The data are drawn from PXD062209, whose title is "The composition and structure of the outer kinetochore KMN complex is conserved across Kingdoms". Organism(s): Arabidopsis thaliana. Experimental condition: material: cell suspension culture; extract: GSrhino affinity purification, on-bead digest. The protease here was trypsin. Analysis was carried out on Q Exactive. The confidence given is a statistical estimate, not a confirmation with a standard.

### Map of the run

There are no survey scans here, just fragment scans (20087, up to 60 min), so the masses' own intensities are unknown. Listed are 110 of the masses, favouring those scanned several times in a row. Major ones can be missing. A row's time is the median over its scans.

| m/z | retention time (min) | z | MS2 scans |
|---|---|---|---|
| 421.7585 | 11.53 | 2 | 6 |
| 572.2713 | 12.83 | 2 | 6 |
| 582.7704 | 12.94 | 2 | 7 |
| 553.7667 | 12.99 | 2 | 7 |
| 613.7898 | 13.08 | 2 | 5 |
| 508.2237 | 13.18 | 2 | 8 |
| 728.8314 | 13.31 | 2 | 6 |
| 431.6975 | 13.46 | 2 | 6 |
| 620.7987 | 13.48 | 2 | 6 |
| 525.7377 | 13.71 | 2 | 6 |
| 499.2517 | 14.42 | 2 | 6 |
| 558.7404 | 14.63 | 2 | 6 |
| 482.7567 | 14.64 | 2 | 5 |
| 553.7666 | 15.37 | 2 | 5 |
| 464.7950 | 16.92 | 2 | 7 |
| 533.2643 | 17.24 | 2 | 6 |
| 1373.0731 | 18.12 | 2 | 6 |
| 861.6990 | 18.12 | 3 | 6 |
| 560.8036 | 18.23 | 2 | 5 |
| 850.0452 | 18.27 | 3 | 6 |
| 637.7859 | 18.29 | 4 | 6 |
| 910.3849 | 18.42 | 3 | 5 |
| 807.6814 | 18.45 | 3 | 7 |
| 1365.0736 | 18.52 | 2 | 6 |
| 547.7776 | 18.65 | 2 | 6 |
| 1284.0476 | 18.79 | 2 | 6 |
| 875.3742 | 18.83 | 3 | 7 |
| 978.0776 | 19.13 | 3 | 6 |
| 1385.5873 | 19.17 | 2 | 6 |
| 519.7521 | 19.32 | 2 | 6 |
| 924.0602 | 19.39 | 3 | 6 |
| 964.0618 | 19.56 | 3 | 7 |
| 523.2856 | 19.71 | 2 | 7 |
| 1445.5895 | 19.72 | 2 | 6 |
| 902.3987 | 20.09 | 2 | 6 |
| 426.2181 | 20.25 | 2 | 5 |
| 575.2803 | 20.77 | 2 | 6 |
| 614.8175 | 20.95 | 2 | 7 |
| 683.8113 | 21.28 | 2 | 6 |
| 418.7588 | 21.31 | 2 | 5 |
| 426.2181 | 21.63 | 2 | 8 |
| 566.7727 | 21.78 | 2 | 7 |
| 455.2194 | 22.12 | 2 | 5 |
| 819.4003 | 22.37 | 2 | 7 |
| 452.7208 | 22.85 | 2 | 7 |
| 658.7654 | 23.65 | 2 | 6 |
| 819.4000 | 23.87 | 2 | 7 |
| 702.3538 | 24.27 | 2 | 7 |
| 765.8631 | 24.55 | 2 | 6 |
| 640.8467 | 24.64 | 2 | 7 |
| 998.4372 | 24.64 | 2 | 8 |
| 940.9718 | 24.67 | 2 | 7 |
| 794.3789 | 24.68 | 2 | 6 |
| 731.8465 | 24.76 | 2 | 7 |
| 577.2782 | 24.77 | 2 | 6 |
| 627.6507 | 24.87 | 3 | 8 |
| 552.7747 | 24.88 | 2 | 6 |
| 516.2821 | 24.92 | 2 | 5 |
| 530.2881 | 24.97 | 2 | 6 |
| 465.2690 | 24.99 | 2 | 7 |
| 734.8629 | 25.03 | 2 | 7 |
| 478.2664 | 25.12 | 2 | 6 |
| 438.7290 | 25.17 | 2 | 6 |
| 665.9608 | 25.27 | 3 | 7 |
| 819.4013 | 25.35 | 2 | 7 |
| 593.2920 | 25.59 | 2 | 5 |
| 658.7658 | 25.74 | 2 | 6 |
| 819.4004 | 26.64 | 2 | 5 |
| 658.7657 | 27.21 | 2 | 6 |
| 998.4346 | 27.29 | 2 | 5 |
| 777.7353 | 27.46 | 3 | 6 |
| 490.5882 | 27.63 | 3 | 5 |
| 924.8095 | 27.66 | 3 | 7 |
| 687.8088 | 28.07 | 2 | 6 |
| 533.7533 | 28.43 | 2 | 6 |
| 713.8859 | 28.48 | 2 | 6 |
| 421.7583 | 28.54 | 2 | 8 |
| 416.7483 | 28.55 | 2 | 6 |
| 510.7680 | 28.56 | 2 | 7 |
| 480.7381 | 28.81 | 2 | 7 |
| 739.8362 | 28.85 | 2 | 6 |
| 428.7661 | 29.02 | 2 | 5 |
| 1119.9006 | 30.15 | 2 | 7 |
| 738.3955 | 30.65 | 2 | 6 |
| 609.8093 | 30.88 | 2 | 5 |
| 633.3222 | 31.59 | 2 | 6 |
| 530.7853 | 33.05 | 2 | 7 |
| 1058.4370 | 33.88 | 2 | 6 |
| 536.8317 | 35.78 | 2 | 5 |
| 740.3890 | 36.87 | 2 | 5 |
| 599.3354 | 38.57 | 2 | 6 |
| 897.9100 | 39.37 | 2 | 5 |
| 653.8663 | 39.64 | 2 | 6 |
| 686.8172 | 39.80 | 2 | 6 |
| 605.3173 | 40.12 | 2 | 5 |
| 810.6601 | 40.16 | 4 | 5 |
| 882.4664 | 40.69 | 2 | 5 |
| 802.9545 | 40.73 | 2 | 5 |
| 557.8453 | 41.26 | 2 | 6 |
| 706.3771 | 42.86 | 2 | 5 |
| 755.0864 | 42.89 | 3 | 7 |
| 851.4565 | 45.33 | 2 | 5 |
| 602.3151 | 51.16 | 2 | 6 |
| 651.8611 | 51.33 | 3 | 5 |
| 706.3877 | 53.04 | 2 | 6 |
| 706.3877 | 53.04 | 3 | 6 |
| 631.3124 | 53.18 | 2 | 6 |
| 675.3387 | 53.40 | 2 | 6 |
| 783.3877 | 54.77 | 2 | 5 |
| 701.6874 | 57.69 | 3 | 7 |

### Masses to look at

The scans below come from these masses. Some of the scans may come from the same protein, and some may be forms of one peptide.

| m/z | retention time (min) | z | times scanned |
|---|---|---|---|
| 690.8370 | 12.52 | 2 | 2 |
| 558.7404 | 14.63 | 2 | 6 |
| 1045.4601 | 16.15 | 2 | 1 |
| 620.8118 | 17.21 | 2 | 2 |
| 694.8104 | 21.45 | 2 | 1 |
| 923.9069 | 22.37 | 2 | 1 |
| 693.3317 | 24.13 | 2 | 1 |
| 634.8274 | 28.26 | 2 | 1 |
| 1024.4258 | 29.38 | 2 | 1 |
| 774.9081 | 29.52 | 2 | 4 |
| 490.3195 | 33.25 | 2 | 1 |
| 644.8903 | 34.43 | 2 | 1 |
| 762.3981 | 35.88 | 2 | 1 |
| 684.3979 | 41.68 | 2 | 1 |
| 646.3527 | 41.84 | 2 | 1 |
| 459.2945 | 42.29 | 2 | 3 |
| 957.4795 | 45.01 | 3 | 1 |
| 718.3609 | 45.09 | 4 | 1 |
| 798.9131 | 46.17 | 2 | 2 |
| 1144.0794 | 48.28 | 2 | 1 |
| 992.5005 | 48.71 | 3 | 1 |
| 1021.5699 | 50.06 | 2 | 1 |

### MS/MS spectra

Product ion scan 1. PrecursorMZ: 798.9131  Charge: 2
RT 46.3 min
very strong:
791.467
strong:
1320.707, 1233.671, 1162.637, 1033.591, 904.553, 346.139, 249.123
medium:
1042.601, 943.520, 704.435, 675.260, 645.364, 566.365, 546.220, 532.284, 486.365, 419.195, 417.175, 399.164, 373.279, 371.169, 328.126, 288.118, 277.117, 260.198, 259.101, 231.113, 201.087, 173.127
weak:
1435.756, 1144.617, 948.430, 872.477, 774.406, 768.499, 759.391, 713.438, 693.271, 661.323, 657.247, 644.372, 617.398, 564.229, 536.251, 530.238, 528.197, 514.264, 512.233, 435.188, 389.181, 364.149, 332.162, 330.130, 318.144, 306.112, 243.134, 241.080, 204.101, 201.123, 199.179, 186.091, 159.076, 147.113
Peaks accounted for: 147.113 [y1 +K], 260.198 [y2 +I], 373.279 [y3 +L], 486.365 [y4 +I], 617.398 [y5 +M], 704.435 [y6 +S], 791.467 [y7 +S], 904.553 [y8 +I], 1033.591 [y9 +E], 1162.637 [y10 +E], 1233.671 [y11 +A], 1320.707 [y12 +S], 277.117 [b2 +EF], 364.149 [b3 +S], 435.188 [b4 +A], 564.229 [b5 +E], 693.271 [b6 +E], 1144.617 [y10-H2O], 346.139 [b3-H2O], 417.175 [b4-H2O], 546.220 [b5-H2O], 675.260 [b6-H2O], 249.123 [a2], 159.076 [internal SA], 173.127 [internal IS-CO], 201.087 [internal AE], 201.123 [internal IS], 243.134 [internal EI], 288.118 [internal SAE], 306.112 [internal SSM], 330.130 [internal AEE], 332.162 [internal SMI], 419.195 [internal ISSM]
Possible peptides: {"EFSAEEISSMILIK": "firm"}

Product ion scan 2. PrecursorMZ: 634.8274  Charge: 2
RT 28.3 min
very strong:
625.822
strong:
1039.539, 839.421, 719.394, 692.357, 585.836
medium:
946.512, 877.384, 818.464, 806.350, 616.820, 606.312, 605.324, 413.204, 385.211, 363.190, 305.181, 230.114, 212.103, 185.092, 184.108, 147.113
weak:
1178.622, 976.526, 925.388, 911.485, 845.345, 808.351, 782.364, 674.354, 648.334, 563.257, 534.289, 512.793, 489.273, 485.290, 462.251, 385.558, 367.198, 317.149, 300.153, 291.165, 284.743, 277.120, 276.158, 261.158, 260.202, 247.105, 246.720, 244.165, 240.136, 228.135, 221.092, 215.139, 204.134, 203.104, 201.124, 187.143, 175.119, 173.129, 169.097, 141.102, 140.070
Peaks accounted for: 147.113 [y1 +K], 305.181 [y3 +SA], 534.289 [y5 +TQ], 605.324 [y6 +A], 692.357 [y7 +S], 839.421 [y8 +F], 1039.539 [y10 +SL], 230.114 [b2 +QT], 317.149 [b3 +S], 201.124 [y2-NH3], 674.354 [y7-H2O], 212.103 [b2-H2O], 413.204 [b4-NH3], 625.822 [prec-H2O++], 261.158 [internal LF]
Possible peptides: {"QTSLFSATQSAK": "firm"}

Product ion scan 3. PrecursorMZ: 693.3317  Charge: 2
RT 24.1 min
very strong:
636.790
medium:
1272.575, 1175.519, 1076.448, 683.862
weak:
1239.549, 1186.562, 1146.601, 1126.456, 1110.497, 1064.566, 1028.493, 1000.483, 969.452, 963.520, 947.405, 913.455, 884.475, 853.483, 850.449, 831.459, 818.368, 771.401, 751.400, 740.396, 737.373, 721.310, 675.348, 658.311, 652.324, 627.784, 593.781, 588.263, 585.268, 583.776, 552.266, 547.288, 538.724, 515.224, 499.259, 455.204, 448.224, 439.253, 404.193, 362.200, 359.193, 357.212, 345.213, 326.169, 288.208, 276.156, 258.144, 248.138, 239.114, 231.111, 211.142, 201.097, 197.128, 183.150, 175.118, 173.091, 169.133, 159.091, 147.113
Peaks accounted for: 147.113 [y1 +K], 276.156 [y2 +E], 552.266 [y4 +FE], 818.368 [y6 +HE], 947.405 [y7 +E], 1076.448 [y8 +E], 538.724 [y8++], 1175.519 [y9 +V], 588.263 [y9++], 1272.575 [y10 +P], 636.790 [y10++], 211.142 [b2 +IP], 439.253 [b4 +VE], 1110.497 [b9], 1239.549 [b10 +E], 258.144 [y2-H2O], 627.784 [y10-H2O++], 183.150 [a2], 169.133 [internal PV-CO], 197.128 [internal PV], 326.169 [internal PVE], 721.310 [internal PVEEHE]
Possible peptides: {"IPVEEHEFEEK": "firm"}

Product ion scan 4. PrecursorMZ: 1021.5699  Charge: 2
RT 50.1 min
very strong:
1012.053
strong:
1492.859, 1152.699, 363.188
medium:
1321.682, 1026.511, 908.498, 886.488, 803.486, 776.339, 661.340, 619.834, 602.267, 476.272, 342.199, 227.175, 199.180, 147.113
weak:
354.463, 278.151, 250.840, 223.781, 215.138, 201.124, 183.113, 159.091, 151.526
Peaks accounted for: 147.113 [y1 +K], 363.188 [y3 +SE], 476.272 [y4 +I], 803.486 [y7 +TLL], 1152.699 [y10 +HLV], 227.175 [b2 +LL], 342.199 [b3 +D], 776.339 [b7], 619.834 [b11++], 1321.682 [b12-H2O], 661.340 [b12-H2O++], 199.180 [a2], 1012.053 [prec-H2O++], 183.113 [internal VT-H2O], 201.124 [internal VT], 215.138 [internal TL]
Possible peptides: {"LLDESSMLHLVTLLISEK via the M+1 peak": "firm"}

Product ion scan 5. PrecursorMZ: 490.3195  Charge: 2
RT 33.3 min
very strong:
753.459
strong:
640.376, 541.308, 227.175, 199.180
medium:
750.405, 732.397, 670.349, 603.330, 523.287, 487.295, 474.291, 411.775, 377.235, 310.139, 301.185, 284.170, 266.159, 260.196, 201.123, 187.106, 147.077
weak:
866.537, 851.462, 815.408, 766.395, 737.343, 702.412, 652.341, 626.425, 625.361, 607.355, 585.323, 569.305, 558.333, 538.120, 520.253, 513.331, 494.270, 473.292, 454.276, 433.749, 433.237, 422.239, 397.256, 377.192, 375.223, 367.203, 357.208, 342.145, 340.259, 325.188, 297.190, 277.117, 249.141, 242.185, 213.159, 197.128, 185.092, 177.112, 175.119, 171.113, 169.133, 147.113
Peaks accounted for: 147.113 [y1 +K], 284.170 [y2 +H], 397.256 [y3 +I], 454.276 [y4 +G], 541.308 [y5 +S], 640.376 [y6 +V], 753.459 [y7 +L], 377.235 [y7++], 866.537 [y8 +L], 227.175 [b2 +LL], 340.259 [b3 +L], 266.159 [y2-H2O], 199.180 [a2], 171.113 [internal GI], 187.106 [internal VS], 213.159 [internal LV]
Possible peptides: {"LLLVSGIHK": "firm"}

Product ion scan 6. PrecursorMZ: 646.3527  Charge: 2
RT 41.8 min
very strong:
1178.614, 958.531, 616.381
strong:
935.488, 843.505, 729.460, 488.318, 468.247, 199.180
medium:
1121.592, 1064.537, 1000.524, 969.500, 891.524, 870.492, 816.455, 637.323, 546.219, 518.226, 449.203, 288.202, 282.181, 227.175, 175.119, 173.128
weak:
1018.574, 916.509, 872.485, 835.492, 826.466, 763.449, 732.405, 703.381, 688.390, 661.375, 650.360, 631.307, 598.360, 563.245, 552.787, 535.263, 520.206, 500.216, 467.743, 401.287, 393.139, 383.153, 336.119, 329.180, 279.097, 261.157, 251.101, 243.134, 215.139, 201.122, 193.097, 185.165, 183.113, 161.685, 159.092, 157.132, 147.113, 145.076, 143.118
Peaks accounted for: 175.119 [y1 +R], 288.202 [y2 +I], 401.287 [y3 +L], 488.318 [y4 +S], 616.381 [y5 +Q], 729.460 [y6 +L], 843.505 [y7 +N], 958.531 [y8 +D], 1121.592 [y9 +Y], 1178.614 [y10 +G], 449.203 [b4], 563.245 [b5 +N], 598.360 [y5-H2O], 552.787 [y9-NH3++], 546.219 [b5-NH3], 143.118 [a2], 173.128 [internal SL-CO], 183.113 [internal SL-H2O], 199.180 [internal LI-CO], 201.122 [internal SL], 227.175 [internal LI], 251.101 [internal YD-CO], 279.097 [internal YD], 329.180 [internal LQS], 336.119 [internal GYD], 393.139 [internal YDN]
Possible peptides: {"LGYDNLQSLIR": "firm"}

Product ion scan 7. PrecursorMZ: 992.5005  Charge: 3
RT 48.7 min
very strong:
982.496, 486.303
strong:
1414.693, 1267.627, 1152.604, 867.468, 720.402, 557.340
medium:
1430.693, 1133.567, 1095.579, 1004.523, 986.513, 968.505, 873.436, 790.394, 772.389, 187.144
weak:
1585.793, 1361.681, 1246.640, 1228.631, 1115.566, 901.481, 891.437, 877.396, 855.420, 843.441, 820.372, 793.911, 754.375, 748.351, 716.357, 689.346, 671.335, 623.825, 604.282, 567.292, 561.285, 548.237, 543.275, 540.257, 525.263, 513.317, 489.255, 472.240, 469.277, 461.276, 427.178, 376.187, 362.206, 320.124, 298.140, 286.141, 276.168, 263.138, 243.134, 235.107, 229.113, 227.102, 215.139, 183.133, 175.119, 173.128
Peaks accounted for: 175.119 [y1 +R], 276.168 [y2 +T], 486.303 [y4 +PI], 557.340 [y5 +A], 720.402 [y6 +Y], 867.468 [y7 +F], 982.496 [y8 +D], 1095.579 [y9 +I], 1152.604 [y10 +G], 1267.627 [y11 +D], 1414.693 [y12 +F], 215.139 [b2 +TL], 561.285 [b6], 689.346 [b7 +Q], 790.394 [b8 +T], 891.437 [b9 +T], 1004.523 [b10 +I], 1133.567 [b11 +E], 1246.640 [b12 +I], 1361.681 [b13 +D], 469.277 [y4-NH3], 472.240 [b5-H2O], 543.275 [b6-H2O], 671.335 [b7-H2O], 772.389 [b8-H2O], 873.436 [b9-H2O], 1115.566 [b11-H2O], 1228.631 [b12-H2O], 1430.693 [b14-H2O], 187.144 [a2], 235.107 [internal YA], 243.134 [internal IE], 286.141 [internal DGI], 320.124 [internal FDG], 376.187 [internal LFD]
Possible peptides: {"TLSSTAQTTIEIDSLFDGIDFYAPITR": "firm"}

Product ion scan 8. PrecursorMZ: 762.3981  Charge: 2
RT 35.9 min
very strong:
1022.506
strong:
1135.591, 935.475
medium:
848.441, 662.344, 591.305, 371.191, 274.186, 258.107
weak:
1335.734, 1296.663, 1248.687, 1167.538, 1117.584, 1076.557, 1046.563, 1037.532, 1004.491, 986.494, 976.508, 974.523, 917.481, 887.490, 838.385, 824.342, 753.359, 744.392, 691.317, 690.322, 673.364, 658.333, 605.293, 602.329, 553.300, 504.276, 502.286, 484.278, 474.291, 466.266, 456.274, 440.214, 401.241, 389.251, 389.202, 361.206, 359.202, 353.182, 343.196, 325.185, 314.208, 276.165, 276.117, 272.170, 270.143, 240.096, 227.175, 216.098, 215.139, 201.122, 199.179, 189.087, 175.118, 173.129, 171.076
Peaks accounted for: 175.118 [y1 +R], 389.251 [y3 +TL], 504.276 [y4 +D], 591.305 [y5 +S], 662.344 [y6 +A], 848.441 [y8 +SV], 935.475 [y9 +S], 1022.506 [y10 +S], 1135.591 [y11 +L], 189.087 [b2 +TS], 276.117 [b3 +S], 389.202 [b4 +L], 502.286 [b5 +L], 744.392 [y7-NH3], 1004.491 [y10-H2O], 1117.584 [y11-H2O], 171.076 [b2-H2O], 258.107 [b3-H2O], 371.191 [b4-H2O], 484.278 [b5-H2O], 658.333 [b7-H2O], 361.206 [a4], 474.291 [a5], 173.129 [internal SL-CO], 199.179 [internal LL-CO], 201.122 [internal SL], 215.139 [internal TL], 227.175 [internal LL], 314.208 [internal SLL], 401.241 [internal SSLL]
Possible peptides: {"TSSLLSSSVASDTLR": "firm"}

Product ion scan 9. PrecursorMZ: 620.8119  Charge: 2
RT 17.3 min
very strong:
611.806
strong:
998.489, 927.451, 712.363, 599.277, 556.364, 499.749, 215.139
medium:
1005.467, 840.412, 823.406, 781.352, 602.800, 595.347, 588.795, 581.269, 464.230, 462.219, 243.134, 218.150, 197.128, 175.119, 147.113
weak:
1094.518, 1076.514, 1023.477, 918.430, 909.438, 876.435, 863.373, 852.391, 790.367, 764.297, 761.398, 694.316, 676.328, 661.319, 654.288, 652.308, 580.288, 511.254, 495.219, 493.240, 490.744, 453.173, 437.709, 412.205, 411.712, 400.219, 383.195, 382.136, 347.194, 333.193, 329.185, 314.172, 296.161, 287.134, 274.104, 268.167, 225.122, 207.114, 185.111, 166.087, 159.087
Peaks accounted for: 147.113 [y1 +K], 218.150 [y2 +A], 347.194 [y3 +E], 462.219 [y4 +D], 599.277 [y5 +H], 712.363 [y6 +I], 927.451 [y8 +SQ], 464.230 [y8++], 998.489 [y9 +A], 499.749 [y9++], 243.134 [b2 +EL], 314.172 [b3 +A], 1023.477 [b9], 1094.518 [b10 +A], 329.185 [y3-H2O], 581.269 [y5-H2O], 411.712 [y7-H2O++], 412.205 [y7-NH3++], 909.438 [y8-H2O], 490.744 [y9-H2O++], 225.122 [b2-H2O], 296.161 [b3-H2O], 383.195 [b4-H2O], 511.254 [b5-H2O], 761.398 [b7-H2O], 1005.467 [b9-H2O], 215.139 [a2], 611.806 [prec-H2O++], 287.134 [internal ASQ], 382.136 [internal HDE], 400.219 [internal LASQ], 453.173 [internal HDEA], 495.219 [internal IHDE]
Possible peptides: {"ELASQIHDEAK": "firm"}

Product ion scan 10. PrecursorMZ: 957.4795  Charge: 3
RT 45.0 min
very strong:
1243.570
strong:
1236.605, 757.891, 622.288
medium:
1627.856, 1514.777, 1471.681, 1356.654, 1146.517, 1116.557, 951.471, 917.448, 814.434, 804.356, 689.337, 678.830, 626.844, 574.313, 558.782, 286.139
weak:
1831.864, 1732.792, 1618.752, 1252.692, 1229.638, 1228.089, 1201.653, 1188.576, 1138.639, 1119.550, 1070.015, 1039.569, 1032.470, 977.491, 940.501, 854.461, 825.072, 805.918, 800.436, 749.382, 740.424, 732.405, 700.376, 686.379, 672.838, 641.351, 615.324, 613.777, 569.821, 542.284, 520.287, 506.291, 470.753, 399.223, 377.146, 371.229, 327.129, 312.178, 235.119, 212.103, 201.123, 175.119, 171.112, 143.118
Peaks accounted for: 175.119 [y1 +R], 312.178 [y2 +H], 574.313 [y4 +YV], 689.337 [y5 +D], 804.356 [y6 +D], 917.448 [y7 +I], 1032.470 [y8 +D], 1146.517 [y9 +N], 1243.570 [y10 +P], 622.288 [y10++], 1356.654 [y11 +L], 678.830 [y11++], 1471.681 [y12 +D], 1618.752 [y13 +F], 1732.792 [y14 +N], 1831.864 [y15 +V], 1070.015 [y18++ +AHV], 1119.550 [y19++ +V], 1236.605 [y21++ +PH], 171.112 [b2 +GL], 286.139 [b3 +D], 399.223 [b4 +I], 732.405 [b7 +PHV], 940.501 [b9 +AH], 470.753 [b9++], 1039.569 [b10 +V], 520.287 [b10++], 1138.639 [b11 +V], 569.821 [b11++], 626.844 [b12++ +N], 700.376 [b13++ +F], 1514.777 [b14 +D], 757.891 [b14++], 1627.856 [b15 +L], 814.434 [b15++], 977.491 [b18++ +PND], 613.777 [y10-NH3++], 1228.089 [y21-NH3++], 615.324 [b6-H2O], 749.382 [b14-NH3++], 805.918 [b15-NH3++], 143.118 [a2], 371.229 [a4], 951.471 [prec-H2O+++], 212.103 [internal PN], 235.119 [internal PH], 327.129 [internal PND], 377.146 [internal NFD], 542.284 [internal PHVAH], 641.351 [internal PHVAHV]
Possible peptides: {"GLDIPHVAHVVNFDLPNDIDDYVHR": "firm"}

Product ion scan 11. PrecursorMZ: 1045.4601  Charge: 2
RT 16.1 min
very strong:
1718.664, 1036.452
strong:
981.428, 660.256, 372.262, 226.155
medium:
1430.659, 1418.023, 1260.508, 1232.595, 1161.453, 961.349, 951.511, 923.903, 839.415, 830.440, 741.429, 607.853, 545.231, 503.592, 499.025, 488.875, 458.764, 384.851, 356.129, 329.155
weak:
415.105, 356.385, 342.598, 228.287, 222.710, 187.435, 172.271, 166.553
Peaks accounted for: 372.262 [y3 +PKK], 830.440 [y7], 1430.659 [y13], 329.155 [b3 +RGD], 545.231 [b5 +TD], 660.256 [b6 +D], 961.349 [b9 +GED], 1260.508 [b12 +EAV], 1718.664 [b16], 1036.452 [prec-H2O++], 226.155 [internal PK]
Possible peptides: {"RGDTDDGEDEAVAEEEPKK": "good"}

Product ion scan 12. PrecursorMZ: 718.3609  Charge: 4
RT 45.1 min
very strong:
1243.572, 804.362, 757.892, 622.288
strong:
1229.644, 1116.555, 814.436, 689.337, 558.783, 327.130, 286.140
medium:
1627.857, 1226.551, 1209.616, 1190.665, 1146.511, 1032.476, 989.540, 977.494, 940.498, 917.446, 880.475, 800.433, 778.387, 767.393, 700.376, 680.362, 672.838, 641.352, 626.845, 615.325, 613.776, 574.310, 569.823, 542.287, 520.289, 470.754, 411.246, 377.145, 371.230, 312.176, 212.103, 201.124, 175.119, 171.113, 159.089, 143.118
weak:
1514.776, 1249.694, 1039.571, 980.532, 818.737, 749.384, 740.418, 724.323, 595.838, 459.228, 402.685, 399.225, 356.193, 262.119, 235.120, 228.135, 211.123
The same neutral mass as scan 10, at another charge and at about the same time. Recurring here: scan 10's y4, y5, y6, y7, y8, y9, y10 and y10++.
Peaks accounted for: 175.119 [y1 +R], 312.176 [y2 +H], 411.246 [y3 +V], 574.310 [y4 +Y], 689.337 [y5 +D], 804.362 [y6 +D], 402.685 [y6++], 917.446 [y7 +I], 459.228 [y7++], 1032.476 [y8 +D], 1146.511 [y9 +N], 1243.572 [y10 +P], 622.288 [y10++], 171.113 [b2 +GL], 286.140 [b3 +D], 399.225 [b4 +I], 940.498 [b9], 470.754 [b9++], 1039.571 [b10 +V], 520.289 [b10++], 569.823 [b11++ +V], 626.845 [b12++ +N], 700.376 [b13++ +F], 1514.776 [b14 +D], 757.892 [b14++], 1627.857 [b15 +L], 814.436 [b15++], 977.494 [b18++ +PND], 1226.551 [y10-NH3], 613.776 [y10-NH3++], 615.325 [b6-H2O], 749.384 [b14-NH3++], 143.118 [a2], 371.230 [a4], 212.103 [internal PN], 235.120 [internal PH], 262.119 [internal NF], 327.130 [internal PND], 377.145 [internal NFD], 542.287 [internal PHVAH], 641.352 [internal PHVAHV]
Possible peptides: {"GLDIPHVAHVVNFDLPNDIDDYVHR": "firm"}

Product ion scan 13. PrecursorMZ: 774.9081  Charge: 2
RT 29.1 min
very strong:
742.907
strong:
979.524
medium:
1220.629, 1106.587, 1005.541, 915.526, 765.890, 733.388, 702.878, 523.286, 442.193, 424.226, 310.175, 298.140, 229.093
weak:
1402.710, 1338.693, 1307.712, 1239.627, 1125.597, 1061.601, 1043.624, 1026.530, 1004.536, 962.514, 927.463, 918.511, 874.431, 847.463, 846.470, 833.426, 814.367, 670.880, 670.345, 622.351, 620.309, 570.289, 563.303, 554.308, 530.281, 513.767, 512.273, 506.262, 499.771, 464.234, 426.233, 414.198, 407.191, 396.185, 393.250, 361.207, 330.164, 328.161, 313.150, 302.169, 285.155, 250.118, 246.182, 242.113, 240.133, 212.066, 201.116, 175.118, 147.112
Peaks accounted for: 147.112 [y1 +K], 310.175 [y2 +Y], 424.226 [y3 +N], 523.286 [y4 +V], 622.351 [y5 +V], 979.524 [y8 +PM[+15.9949]I], 554.308 [y9++ +K], 1307.712 [y11 +AE], 702.878 [y12++ +P], 242.113 [b3 +SGP], 313.150 [b4 +A], 442.193 [b5 +E], 570.289 [b6 +K], 814.367 [b8 +PM[+15.9949]], 927.463 [b9 +I], 464.234 [b9++], 1026.530 [b10 +V], 513.767 [b10++], 1125.597 [b11 +V], 563.303 [b11++], 1239.627 [b12 +N], 1402.710 [b13 +Y], 407.191 [y3-NH3], 506.262 [y4-NH3], 915.526 [y8-CH4SO], 962.514 [y8-NH3], 1043.624 [y9-CH4SO], 670.880 [y12-CH4SO++], 1061.601 [b11-CH4SO], 285.155 [a4], 414.198 [a5], 742.907 [prec-CH4SO++], 765.890 [prec-H2O++], 298.140 [internal PAE], 426.233 [internal PAEK]
Possible peptides: {"SGPAEKPM[+15.9949]IVVNYK": "firm"}

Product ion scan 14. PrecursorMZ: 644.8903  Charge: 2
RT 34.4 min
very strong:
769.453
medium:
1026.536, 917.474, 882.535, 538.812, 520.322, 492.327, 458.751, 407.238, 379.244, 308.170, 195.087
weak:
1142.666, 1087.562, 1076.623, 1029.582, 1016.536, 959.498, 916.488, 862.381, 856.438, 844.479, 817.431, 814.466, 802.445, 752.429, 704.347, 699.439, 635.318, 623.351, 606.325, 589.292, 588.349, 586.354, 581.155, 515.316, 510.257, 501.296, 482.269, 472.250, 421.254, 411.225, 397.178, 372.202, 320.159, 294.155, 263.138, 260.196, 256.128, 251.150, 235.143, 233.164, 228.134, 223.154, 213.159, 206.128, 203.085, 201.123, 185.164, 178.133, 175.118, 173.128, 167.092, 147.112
Peaks accounted for: 147.112 [y1 +K], 260.196 [y2 +L], 769.453 [y7], 882.535 [y8 +I], 1076.623 [y10 +GH], 538.812 [y10++], 588.349 [y11++ +V], 213.159 [b2 +LV], 407.238 [b4 +GH], 520.322 [b5 +I], 802.445 [b8 +PAN], 916.488 [b9 +N], 458.751 [b9++], 1029.582 [b10 +L], 1142.666 [b11 +L], 752.429 [y7-NH3], 185.164 [a2], 379.244 [a4], 492.327 [a5], 167.092 [internal GH-CO], 195.087 [internal GH], 223.154 [internal HI-CO], 228.134 [internal NL], 251.150 [internal HI], 294.155 [internal VGH], 308.170 [internal GHI], 397.178 [internal PANN], 623.351 [internal PANNLL]
Possible peptides: {"LVGHIPANNLLK": "firm"}
Likely also present: YVGLSSTGITYK, 2+, precursor 644.84. Ions: 263.138 [b2], 320.159 [b3], 411.225 [y3], 856.438 [y8], 1026.536 [y10]

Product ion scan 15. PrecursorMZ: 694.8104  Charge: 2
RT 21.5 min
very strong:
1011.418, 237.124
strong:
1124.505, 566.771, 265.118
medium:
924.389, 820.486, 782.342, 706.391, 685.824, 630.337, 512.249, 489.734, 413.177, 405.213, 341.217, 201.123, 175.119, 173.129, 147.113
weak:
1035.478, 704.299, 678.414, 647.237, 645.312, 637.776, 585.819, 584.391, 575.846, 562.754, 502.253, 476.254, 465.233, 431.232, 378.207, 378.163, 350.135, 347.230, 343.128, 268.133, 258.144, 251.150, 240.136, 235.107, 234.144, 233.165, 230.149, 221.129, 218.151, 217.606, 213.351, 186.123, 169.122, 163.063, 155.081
Peaks accounted for: 147.113 [y1 +K], 704.299 [y6], 924.389 [y8 +GY], 1011.418 [y9 +S], 1124.505 [y10 +I], 562.754 [y10++], 265.118 [b2 +TY], 378.207 [b3 +I], 465.233 [b4 +S], 782.342 [b7-H2O], 237.124 [a2], 173.129 [internal IS-CO], 201.123 [internal IS], 240.136 [internal ISG-H2O], 258.144 [internal ISG]
Possible peptides: {"TYISGYDSHSMK": "firm"}

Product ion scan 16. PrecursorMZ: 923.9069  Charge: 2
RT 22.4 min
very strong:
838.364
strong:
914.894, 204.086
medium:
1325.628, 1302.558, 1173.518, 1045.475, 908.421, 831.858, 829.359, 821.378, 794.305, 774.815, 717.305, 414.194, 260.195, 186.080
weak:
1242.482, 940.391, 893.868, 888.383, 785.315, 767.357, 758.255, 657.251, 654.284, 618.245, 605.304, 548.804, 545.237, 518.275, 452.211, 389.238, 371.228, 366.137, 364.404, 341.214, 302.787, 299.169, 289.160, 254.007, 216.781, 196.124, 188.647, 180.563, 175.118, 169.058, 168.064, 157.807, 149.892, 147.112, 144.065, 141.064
Peaks accounted for: 147.112 [y1 +K], 260.195 [y2 +I], 389.238 [y3 +E], 518.275 [y4 +E], 605.304 [y5 +S], 821.378 [y7 +SE], 908.421 [y8 +S], 1045.475 [y9 +H], 1173.518 [y10 +Q], 1302.558 [y11 +E], 717.305 [y12++ +M], 774.815 [y13++ +D], 888.383 [y15++ +NL], 299.169 [b3 +ANL], 414.194 [b4 +D], 545.237 [b5 +M], 1242.482 [b11], 794.305 [b14++ +SEE], 371.228 [y3-H2O], 169.058 [b2-NH3], 657.251 [b6-NH3], 785.315 [b7-NH3], 914.894 [prec-H2O++]
Possible peptides: {"ANLDMEQHSSESEEIK": "firm"}

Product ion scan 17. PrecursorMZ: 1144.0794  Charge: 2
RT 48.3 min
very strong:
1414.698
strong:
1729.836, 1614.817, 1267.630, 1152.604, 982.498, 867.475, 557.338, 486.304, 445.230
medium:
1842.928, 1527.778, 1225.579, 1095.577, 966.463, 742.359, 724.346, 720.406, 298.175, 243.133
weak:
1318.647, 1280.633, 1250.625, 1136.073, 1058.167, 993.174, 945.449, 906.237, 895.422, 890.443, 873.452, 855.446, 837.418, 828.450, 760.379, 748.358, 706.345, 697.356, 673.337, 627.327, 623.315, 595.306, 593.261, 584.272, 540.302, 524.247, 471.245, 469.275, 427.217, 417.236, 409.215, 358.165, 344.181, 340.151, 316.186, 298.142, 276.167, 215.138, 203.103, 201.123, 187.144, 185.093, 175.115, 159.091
Against scan 7, this peptide measures about 688.34 Da lighter. Recurring here: scan 7's y5, y6, y7, y8, y9, y10, y11 and y12. Moved by the same mass: scan 7's b9 to 203.103 (b2 here), b10 to 316.186 (b3 here), b11 to 445.230 (b4 here), b13 to 673.337 (b6 here).
Peaks accounted for: 276.167 [y2 +TR], 486.304 [y4 +PI], 557.338 [y5 +A], 720.406 [y6 +Y], 867.475 [y7 +F], 982.498 [y8 +D], 1095.577 [y9 +I], 1152.604 [y10 +G], 1267.630 [y11 +D], 1414.698 [y12 +F], 1527.778 [y13 +L], 1614.817 [y14 +S], 1729.836 [y15 +D], 1842.928 [y16 +I], 203.103 [b2 +TT], 316.186 [b3 +I], 445.230 [b4 +E], 673.337 [b6 +ID], 760.379 [b7 +S], 873.452 [b8 +L], 469.275 [y4-NH3], 1250.625 [y11-NH3], 185.093 [b2-H2O], 298.175 [b3-H2O], 427.217 [b4-H2O], 540.302 [b5-H2O], 742.359 [b7-H2O], 855.446 [b8-H2O], 417.236 [a4], 187.144 [internal TI-CO], 201.123 [internal SL], 215.138 [internal TI], 243.133 [internal IE], 344.181 [internal TIE], 471.245 [internal IEID]
Possible peptides: {"TTIEIDSLFDGIDFYAPITR": "firm"}

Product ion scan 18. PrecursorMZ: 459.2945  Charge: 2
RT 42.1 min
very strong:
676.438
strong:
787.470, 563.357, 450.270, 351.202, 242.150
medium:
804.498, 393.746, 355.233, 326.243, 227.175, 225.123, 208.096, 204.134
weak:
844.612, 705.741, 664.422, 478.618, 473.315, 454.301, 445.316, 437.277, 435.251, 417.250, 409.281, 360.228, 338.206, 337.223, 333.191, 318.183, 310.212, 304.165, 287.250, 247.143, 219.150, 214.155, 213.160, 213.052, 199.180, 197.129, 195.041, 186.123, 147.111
Peaks accounted for: 147.111 [y1 +K], 204.134 [y2 +G], 351.202 [y3 +F], 450.270 [y4 +V], 563.357 [y5 +I], 676.438 [y6 +L], 804.498 [y7 +Q], 242.150 [b2 +LQ], 355.233 [b3 +L], 186.123 [y2-H2O], 333.191 [y3-H2O], 787.470 [y7-NH3], 225.123 [b2-NH3], 337.223 [b3-H2O], 338.206 [b3-NH3], 214.155 [a2], 199.180 [internal LI-CO], 213.160 [internal IV], 219.150 [internal VF-CO], 227.175 [internal LI], 247.143 [internal VF], 304.165 [internal VFG], 326.243 [internal LIV], 360.228 [internal IVF], 417.250 [internal IVFG], 454.301 [internal QLIV], 473.315 [internal LIVF]
Possible peptides: {"LQLIVFGK": "firm"}

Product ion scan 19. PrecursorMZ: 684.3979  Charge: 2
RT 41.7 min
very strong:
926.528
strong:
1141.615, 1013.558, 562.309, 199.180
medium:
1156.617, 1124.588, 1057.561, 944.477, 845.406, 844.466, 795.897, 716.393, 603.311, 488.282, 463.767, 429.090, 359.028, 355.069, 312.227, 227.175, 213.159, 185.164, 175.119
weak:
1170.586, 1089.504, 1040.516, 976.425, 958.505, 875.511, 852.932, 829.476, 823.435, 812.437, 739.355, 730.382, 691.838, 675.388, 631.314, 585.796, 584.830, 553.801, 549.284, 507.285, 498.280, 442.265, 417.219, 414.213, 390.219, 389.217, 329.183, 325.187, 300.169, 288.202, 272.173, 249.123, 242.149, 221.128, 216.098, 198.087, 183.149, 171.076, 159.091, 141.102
Peaks accounted for: 175.119 [y1 +R], 288.202 [y2 +I], 488.282 [y4 +AE], 603.311 [y5 +D], 716.393 [y6 +L], 829.476 [y7 +L], 926.528 [y8 +P], 463.767 [y8++], 1013.558 [y9 +S], 507.285 [y9++], 1141.615 [y10 +Q], 227.175 [b2 +LI], 442.265 [b4 +QS], 498.280 [y9-H2O++], 1124.588 [y10-NH3], 562.309 [y10-H2O++], 199.180 [a2], 675.388 [prec-H2O++], 198.087 [internal QS-H2O], 216.098 [internal QS], 242.149 [internal IQ], 329.183 [internal IQS]
Possible peptides: {"LIQSPLLDAEIR": "firm"}
Likely also present: LVVIVDVVDQNR, 2+, precursor 684.90. Ions: 213.159 [b2], 312.227 [b3], 417.219 [y3], 631.314 [y5], 730.382 [y6], 845.406 [y7], 944.477 [y8], 1057.561 [y9]

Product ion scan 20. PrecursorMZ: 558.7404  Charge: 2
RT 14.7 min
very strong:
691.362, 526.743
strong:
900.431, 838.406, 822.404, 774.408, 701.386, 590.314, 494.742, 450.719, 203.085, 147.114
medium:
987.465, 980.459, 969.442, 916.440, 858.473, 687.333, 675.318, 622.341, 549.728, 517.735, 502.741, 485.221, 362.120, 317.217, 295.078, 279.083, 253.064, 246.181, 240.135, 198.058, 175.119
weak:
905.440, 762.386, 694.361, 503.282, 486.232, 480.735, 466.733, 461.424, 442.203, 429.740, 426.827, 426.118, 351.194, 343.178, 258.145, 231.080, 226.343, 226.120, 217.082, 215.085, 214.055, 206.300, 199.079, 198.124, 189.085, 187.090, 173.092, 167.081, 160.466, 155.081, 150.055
Peaks accounted for: 147.114 [y1 +K], 246.181 [y2 +V], 317.217 [y3 +A], 503.282 [y5 +GE], 590.314 [y6 +S], 691.362 [y7 +T], 822.404 [y8 +M], 969.442 [y9 +M[+15.9949]], 485.221 [y9++], 295.078 [b2 +M[+15.9949]M[+15.9949]], 426.118 [b3 +M], 905.440 [y9-CH4SO], 231.080 [b2-CH4SO], 362.120 [b3-CH4SO], 526.743 [prec-CH4SO++], 549.728 [prec-H2O++]
Possible peptides: {"M[+15.9949]M[+15.9949]MTSGEAVK": "fair", "M[+15.9949]MM[+15.9949]TSGEAVK": "speculative"}

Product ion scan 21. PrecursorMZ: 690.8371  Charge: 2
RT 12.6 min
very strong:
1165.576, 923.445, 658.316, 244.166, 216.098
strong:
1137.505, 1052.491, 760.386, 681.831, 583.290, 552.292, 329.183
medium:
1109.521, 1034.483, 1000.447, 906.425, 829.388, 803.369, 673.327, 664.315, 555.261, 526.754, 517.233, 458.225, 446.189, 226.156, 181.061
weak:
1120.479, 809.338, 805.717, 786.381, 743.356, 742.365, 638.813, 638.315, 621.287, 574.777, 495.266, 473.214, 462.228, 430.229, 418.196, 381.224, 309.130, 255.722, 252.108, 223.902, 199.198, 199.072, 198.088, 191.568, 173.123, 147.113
Peaks accounted for: 147.113 [y1 +K], 244.166 [y2 +P], 381.224 [y3 +H], 495.266 [y4 +N], 552.292 [y5 +G], 760.386 [y7 +AH], 923.445 [y8 +Y], 462.228 [y8++], 1052.491 [y9 +E], 526.754 [y9++], 1165.576 [y10 +L], 583.290 [y10++], 216.098 [b2 +SQ], 329.183 [b3 +L], 458.225 [b4 +E], 621.287 [b5 +Y], 829.388 [b7 +AH], 1000.447 [b9 +GN], 1137.505 [b10 +H], 226.156 [y2-H2O], 743.356 [y7-NH3], 906.425 [y8-NH3], 1034.483 [y9-H2O], 574.777 [y10-NH3++], 638.315 [y11-H2O++], 638.813 [y11-NH3++], 198.088 [b2-H2O], 199.072 [b2-NH3], 1120.479 [b10-NH3], 430.229 [a4], 1109.521 [a10], 681.831 [prec-H2O++], 252.108 [internal NH], 309.130 [internal HGN], 446.189 [internal HGNH]
Possible peptides: {"SQLEYAHGNHPK": "firm"}

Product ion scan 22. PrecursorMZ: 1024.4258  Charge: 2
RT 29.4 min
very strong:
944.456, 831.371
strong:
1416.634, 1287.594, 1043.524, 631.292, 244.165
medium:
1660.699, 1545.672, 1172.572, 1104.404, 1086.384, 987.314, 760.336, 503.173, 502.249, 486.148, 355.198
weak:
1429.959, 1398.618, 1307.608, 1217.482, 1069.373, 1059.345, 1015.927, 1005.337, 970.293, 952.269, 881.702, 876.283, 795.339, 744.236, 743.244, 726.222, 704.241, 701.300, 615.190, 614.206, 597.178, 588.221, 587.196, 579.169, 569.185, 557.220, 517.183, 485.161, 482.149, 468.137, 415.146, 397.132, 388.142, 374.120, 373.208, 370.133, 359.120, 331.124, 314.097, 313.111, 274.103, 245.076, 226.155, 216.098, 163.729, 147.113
Peaks accounted for: 147.113 [y1 +K], 244.165 [y2 +P], 373.208 [y3 +E], 502.249 [y4 +E], 631.292 [y5 +E], 760.336 [y6 +E], 831.371 [y7 +A], 944.456 [y8 +I], 1043.524 [y9 +V], 1172.572 [y10 +E], 1287.594 [y11 +D], 1416.634 [y12 +E], 1545.672 [y13 +E], 1660.699 [y14 +D], 274.103 [b3 +GDT], 388.142 [b4 +N], 503.173 [b5 +D], 876.283 [b8 +EED], 1005.337 [b9 +E], 1104.404 [b10 +V], 1217.482 [b11 +I], 226.155 [y2-H2O], 355.198 [y3-H2O], 1398.618 [y12-H2O], 370.133 [b4-H2O], 485.161 [b5-H2O], 486.148 [b5-NH3], 614.206 [b6-H2O], 615.190 [b6-NH3], 743.244 [b7-H2O], 744.236 [b7-NH3], 987.314 [b9-H2O], 1086.384 [b10-H2O], 216.098 [internal TN], 245.076 [internal DE], 313.111 [internal DTN-H2O], 331.124 [internal DTN], 359.120 [internal NDE], 374.120 [internal DEE]
Possible peptides: {"GDTNDEEDEVIAEEEEPK": "firm"}

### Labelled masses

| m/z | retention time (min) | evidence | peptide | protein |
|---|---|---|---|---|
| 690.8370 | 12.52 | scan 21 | SQLEYAHGNHPK | NOT10 |
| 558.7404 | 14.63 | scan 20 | M[+15.9949]M[+15.9949]MTSGEAVK (site uncertain) | AAC2 (or a close relative) |
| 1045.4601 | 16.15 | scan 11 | RGDTDDGEDEAVAEEEPKK | RH27 |
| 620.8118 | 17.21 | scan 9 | ELASQIHDEAK | RH37 |
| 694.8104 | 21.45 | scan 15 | TYISGYDSHSMK | RH27 |
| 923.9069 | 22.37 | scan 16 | ANLDMEQHSSESEEIK | a variant or close relative of RH27 |
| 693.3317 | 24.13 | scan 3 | IPVEEHEFEEK | RH27 |
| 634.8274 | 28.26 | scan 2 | QTSLFSATQSAK | RH27 |
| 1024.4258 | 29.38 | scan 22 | GDTNDEEDEVIAEEEEPK | RH27 |
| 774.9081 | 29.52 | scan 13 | SGPAEKPM[+15.9949]IVVNYK | HSP70-3 |
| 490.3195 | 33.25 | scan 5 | LLLVSGIHK | NOT10 |
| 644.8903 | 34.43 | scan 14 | LVGHIPANNLLK | NOT10 |
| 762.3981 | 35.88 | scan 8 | TSSLLSSSVASDTLR | NOT10 |
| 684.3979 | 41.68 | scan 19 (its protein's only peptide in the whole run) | LIQSPLLDAEIR | GET3C (rests on one peptide) |
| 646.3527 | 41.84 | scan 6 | LGYDNLQSLIR | MNU2 |
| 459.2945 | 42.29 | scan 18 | LQLIVFGK | AAC2 (or a close relative) |
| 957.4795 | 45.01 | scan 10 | GLDIPHVAHVVNFDLPNDIDDYVHR | RH37 (or a close relative) |
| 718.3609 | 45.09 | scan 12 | GLDIPHVAHVVNFDLPNDIDDYVHR | RH37 (or a close relative) |
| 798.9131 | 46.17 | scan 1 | EFSAEEISSMILIK | HSP70-3 |
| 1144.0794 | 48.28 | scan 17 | TTIEIDSLFDGIDFYAPITR | HSP70-3 |
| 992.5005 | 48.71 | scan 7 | TLSSTAQTTIEIDSLFDGIDFYAPITR | HSP70-3 |
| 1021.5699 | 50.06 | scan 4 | LLDESSMLHLVTLLISEK via the M+1 peak | MNU2 |

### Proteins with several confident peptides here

- Scans 1, 7, 13 and 17: 4 peptides of Heat shock 70 kDa protein 3 (HSP70-3, O65719). These scans cover residues 99-112, 117-130 and 279-305 of its 649 residues.
- Scans 2, 3, 11, 15, 16 and 22: 6 peptides of DEAD-box ATP-dependent RNA helicase 27 (RH27, Q9SB89) or of its close relatives.
- Scans 4 and 6: 2 peptides of Emb|CAB71880.1 (MNU2, Q9FIC2). These scans cover residues 646-663 and 780-790 of its 924 residues.
- Scans 5, 8, 14 and 21: 4 peptides of AT5g35440/MOK9_2 (NOT10, Q93ZI7). These scans cover residues 218-232, 264-275, 332-343 and 347-355 of its 786 residues.
- Scans 9, 10 and 12: 2 peptides of DEAD-box ATP-dependent RNA helicase 37 (RH37, Q84W89). These scans cover residues 248-258 and 481-505 of its 633 residues. 1 of the peptides could also come from a close relative.
- Scans 18 and 20: 2 peptides of ADP,ATP carrier protein 2, mitochondrial (AAC2, P40941). These scans cover residues 318-327 and 371-378 of its 385 residues. Each could also come from a close relative.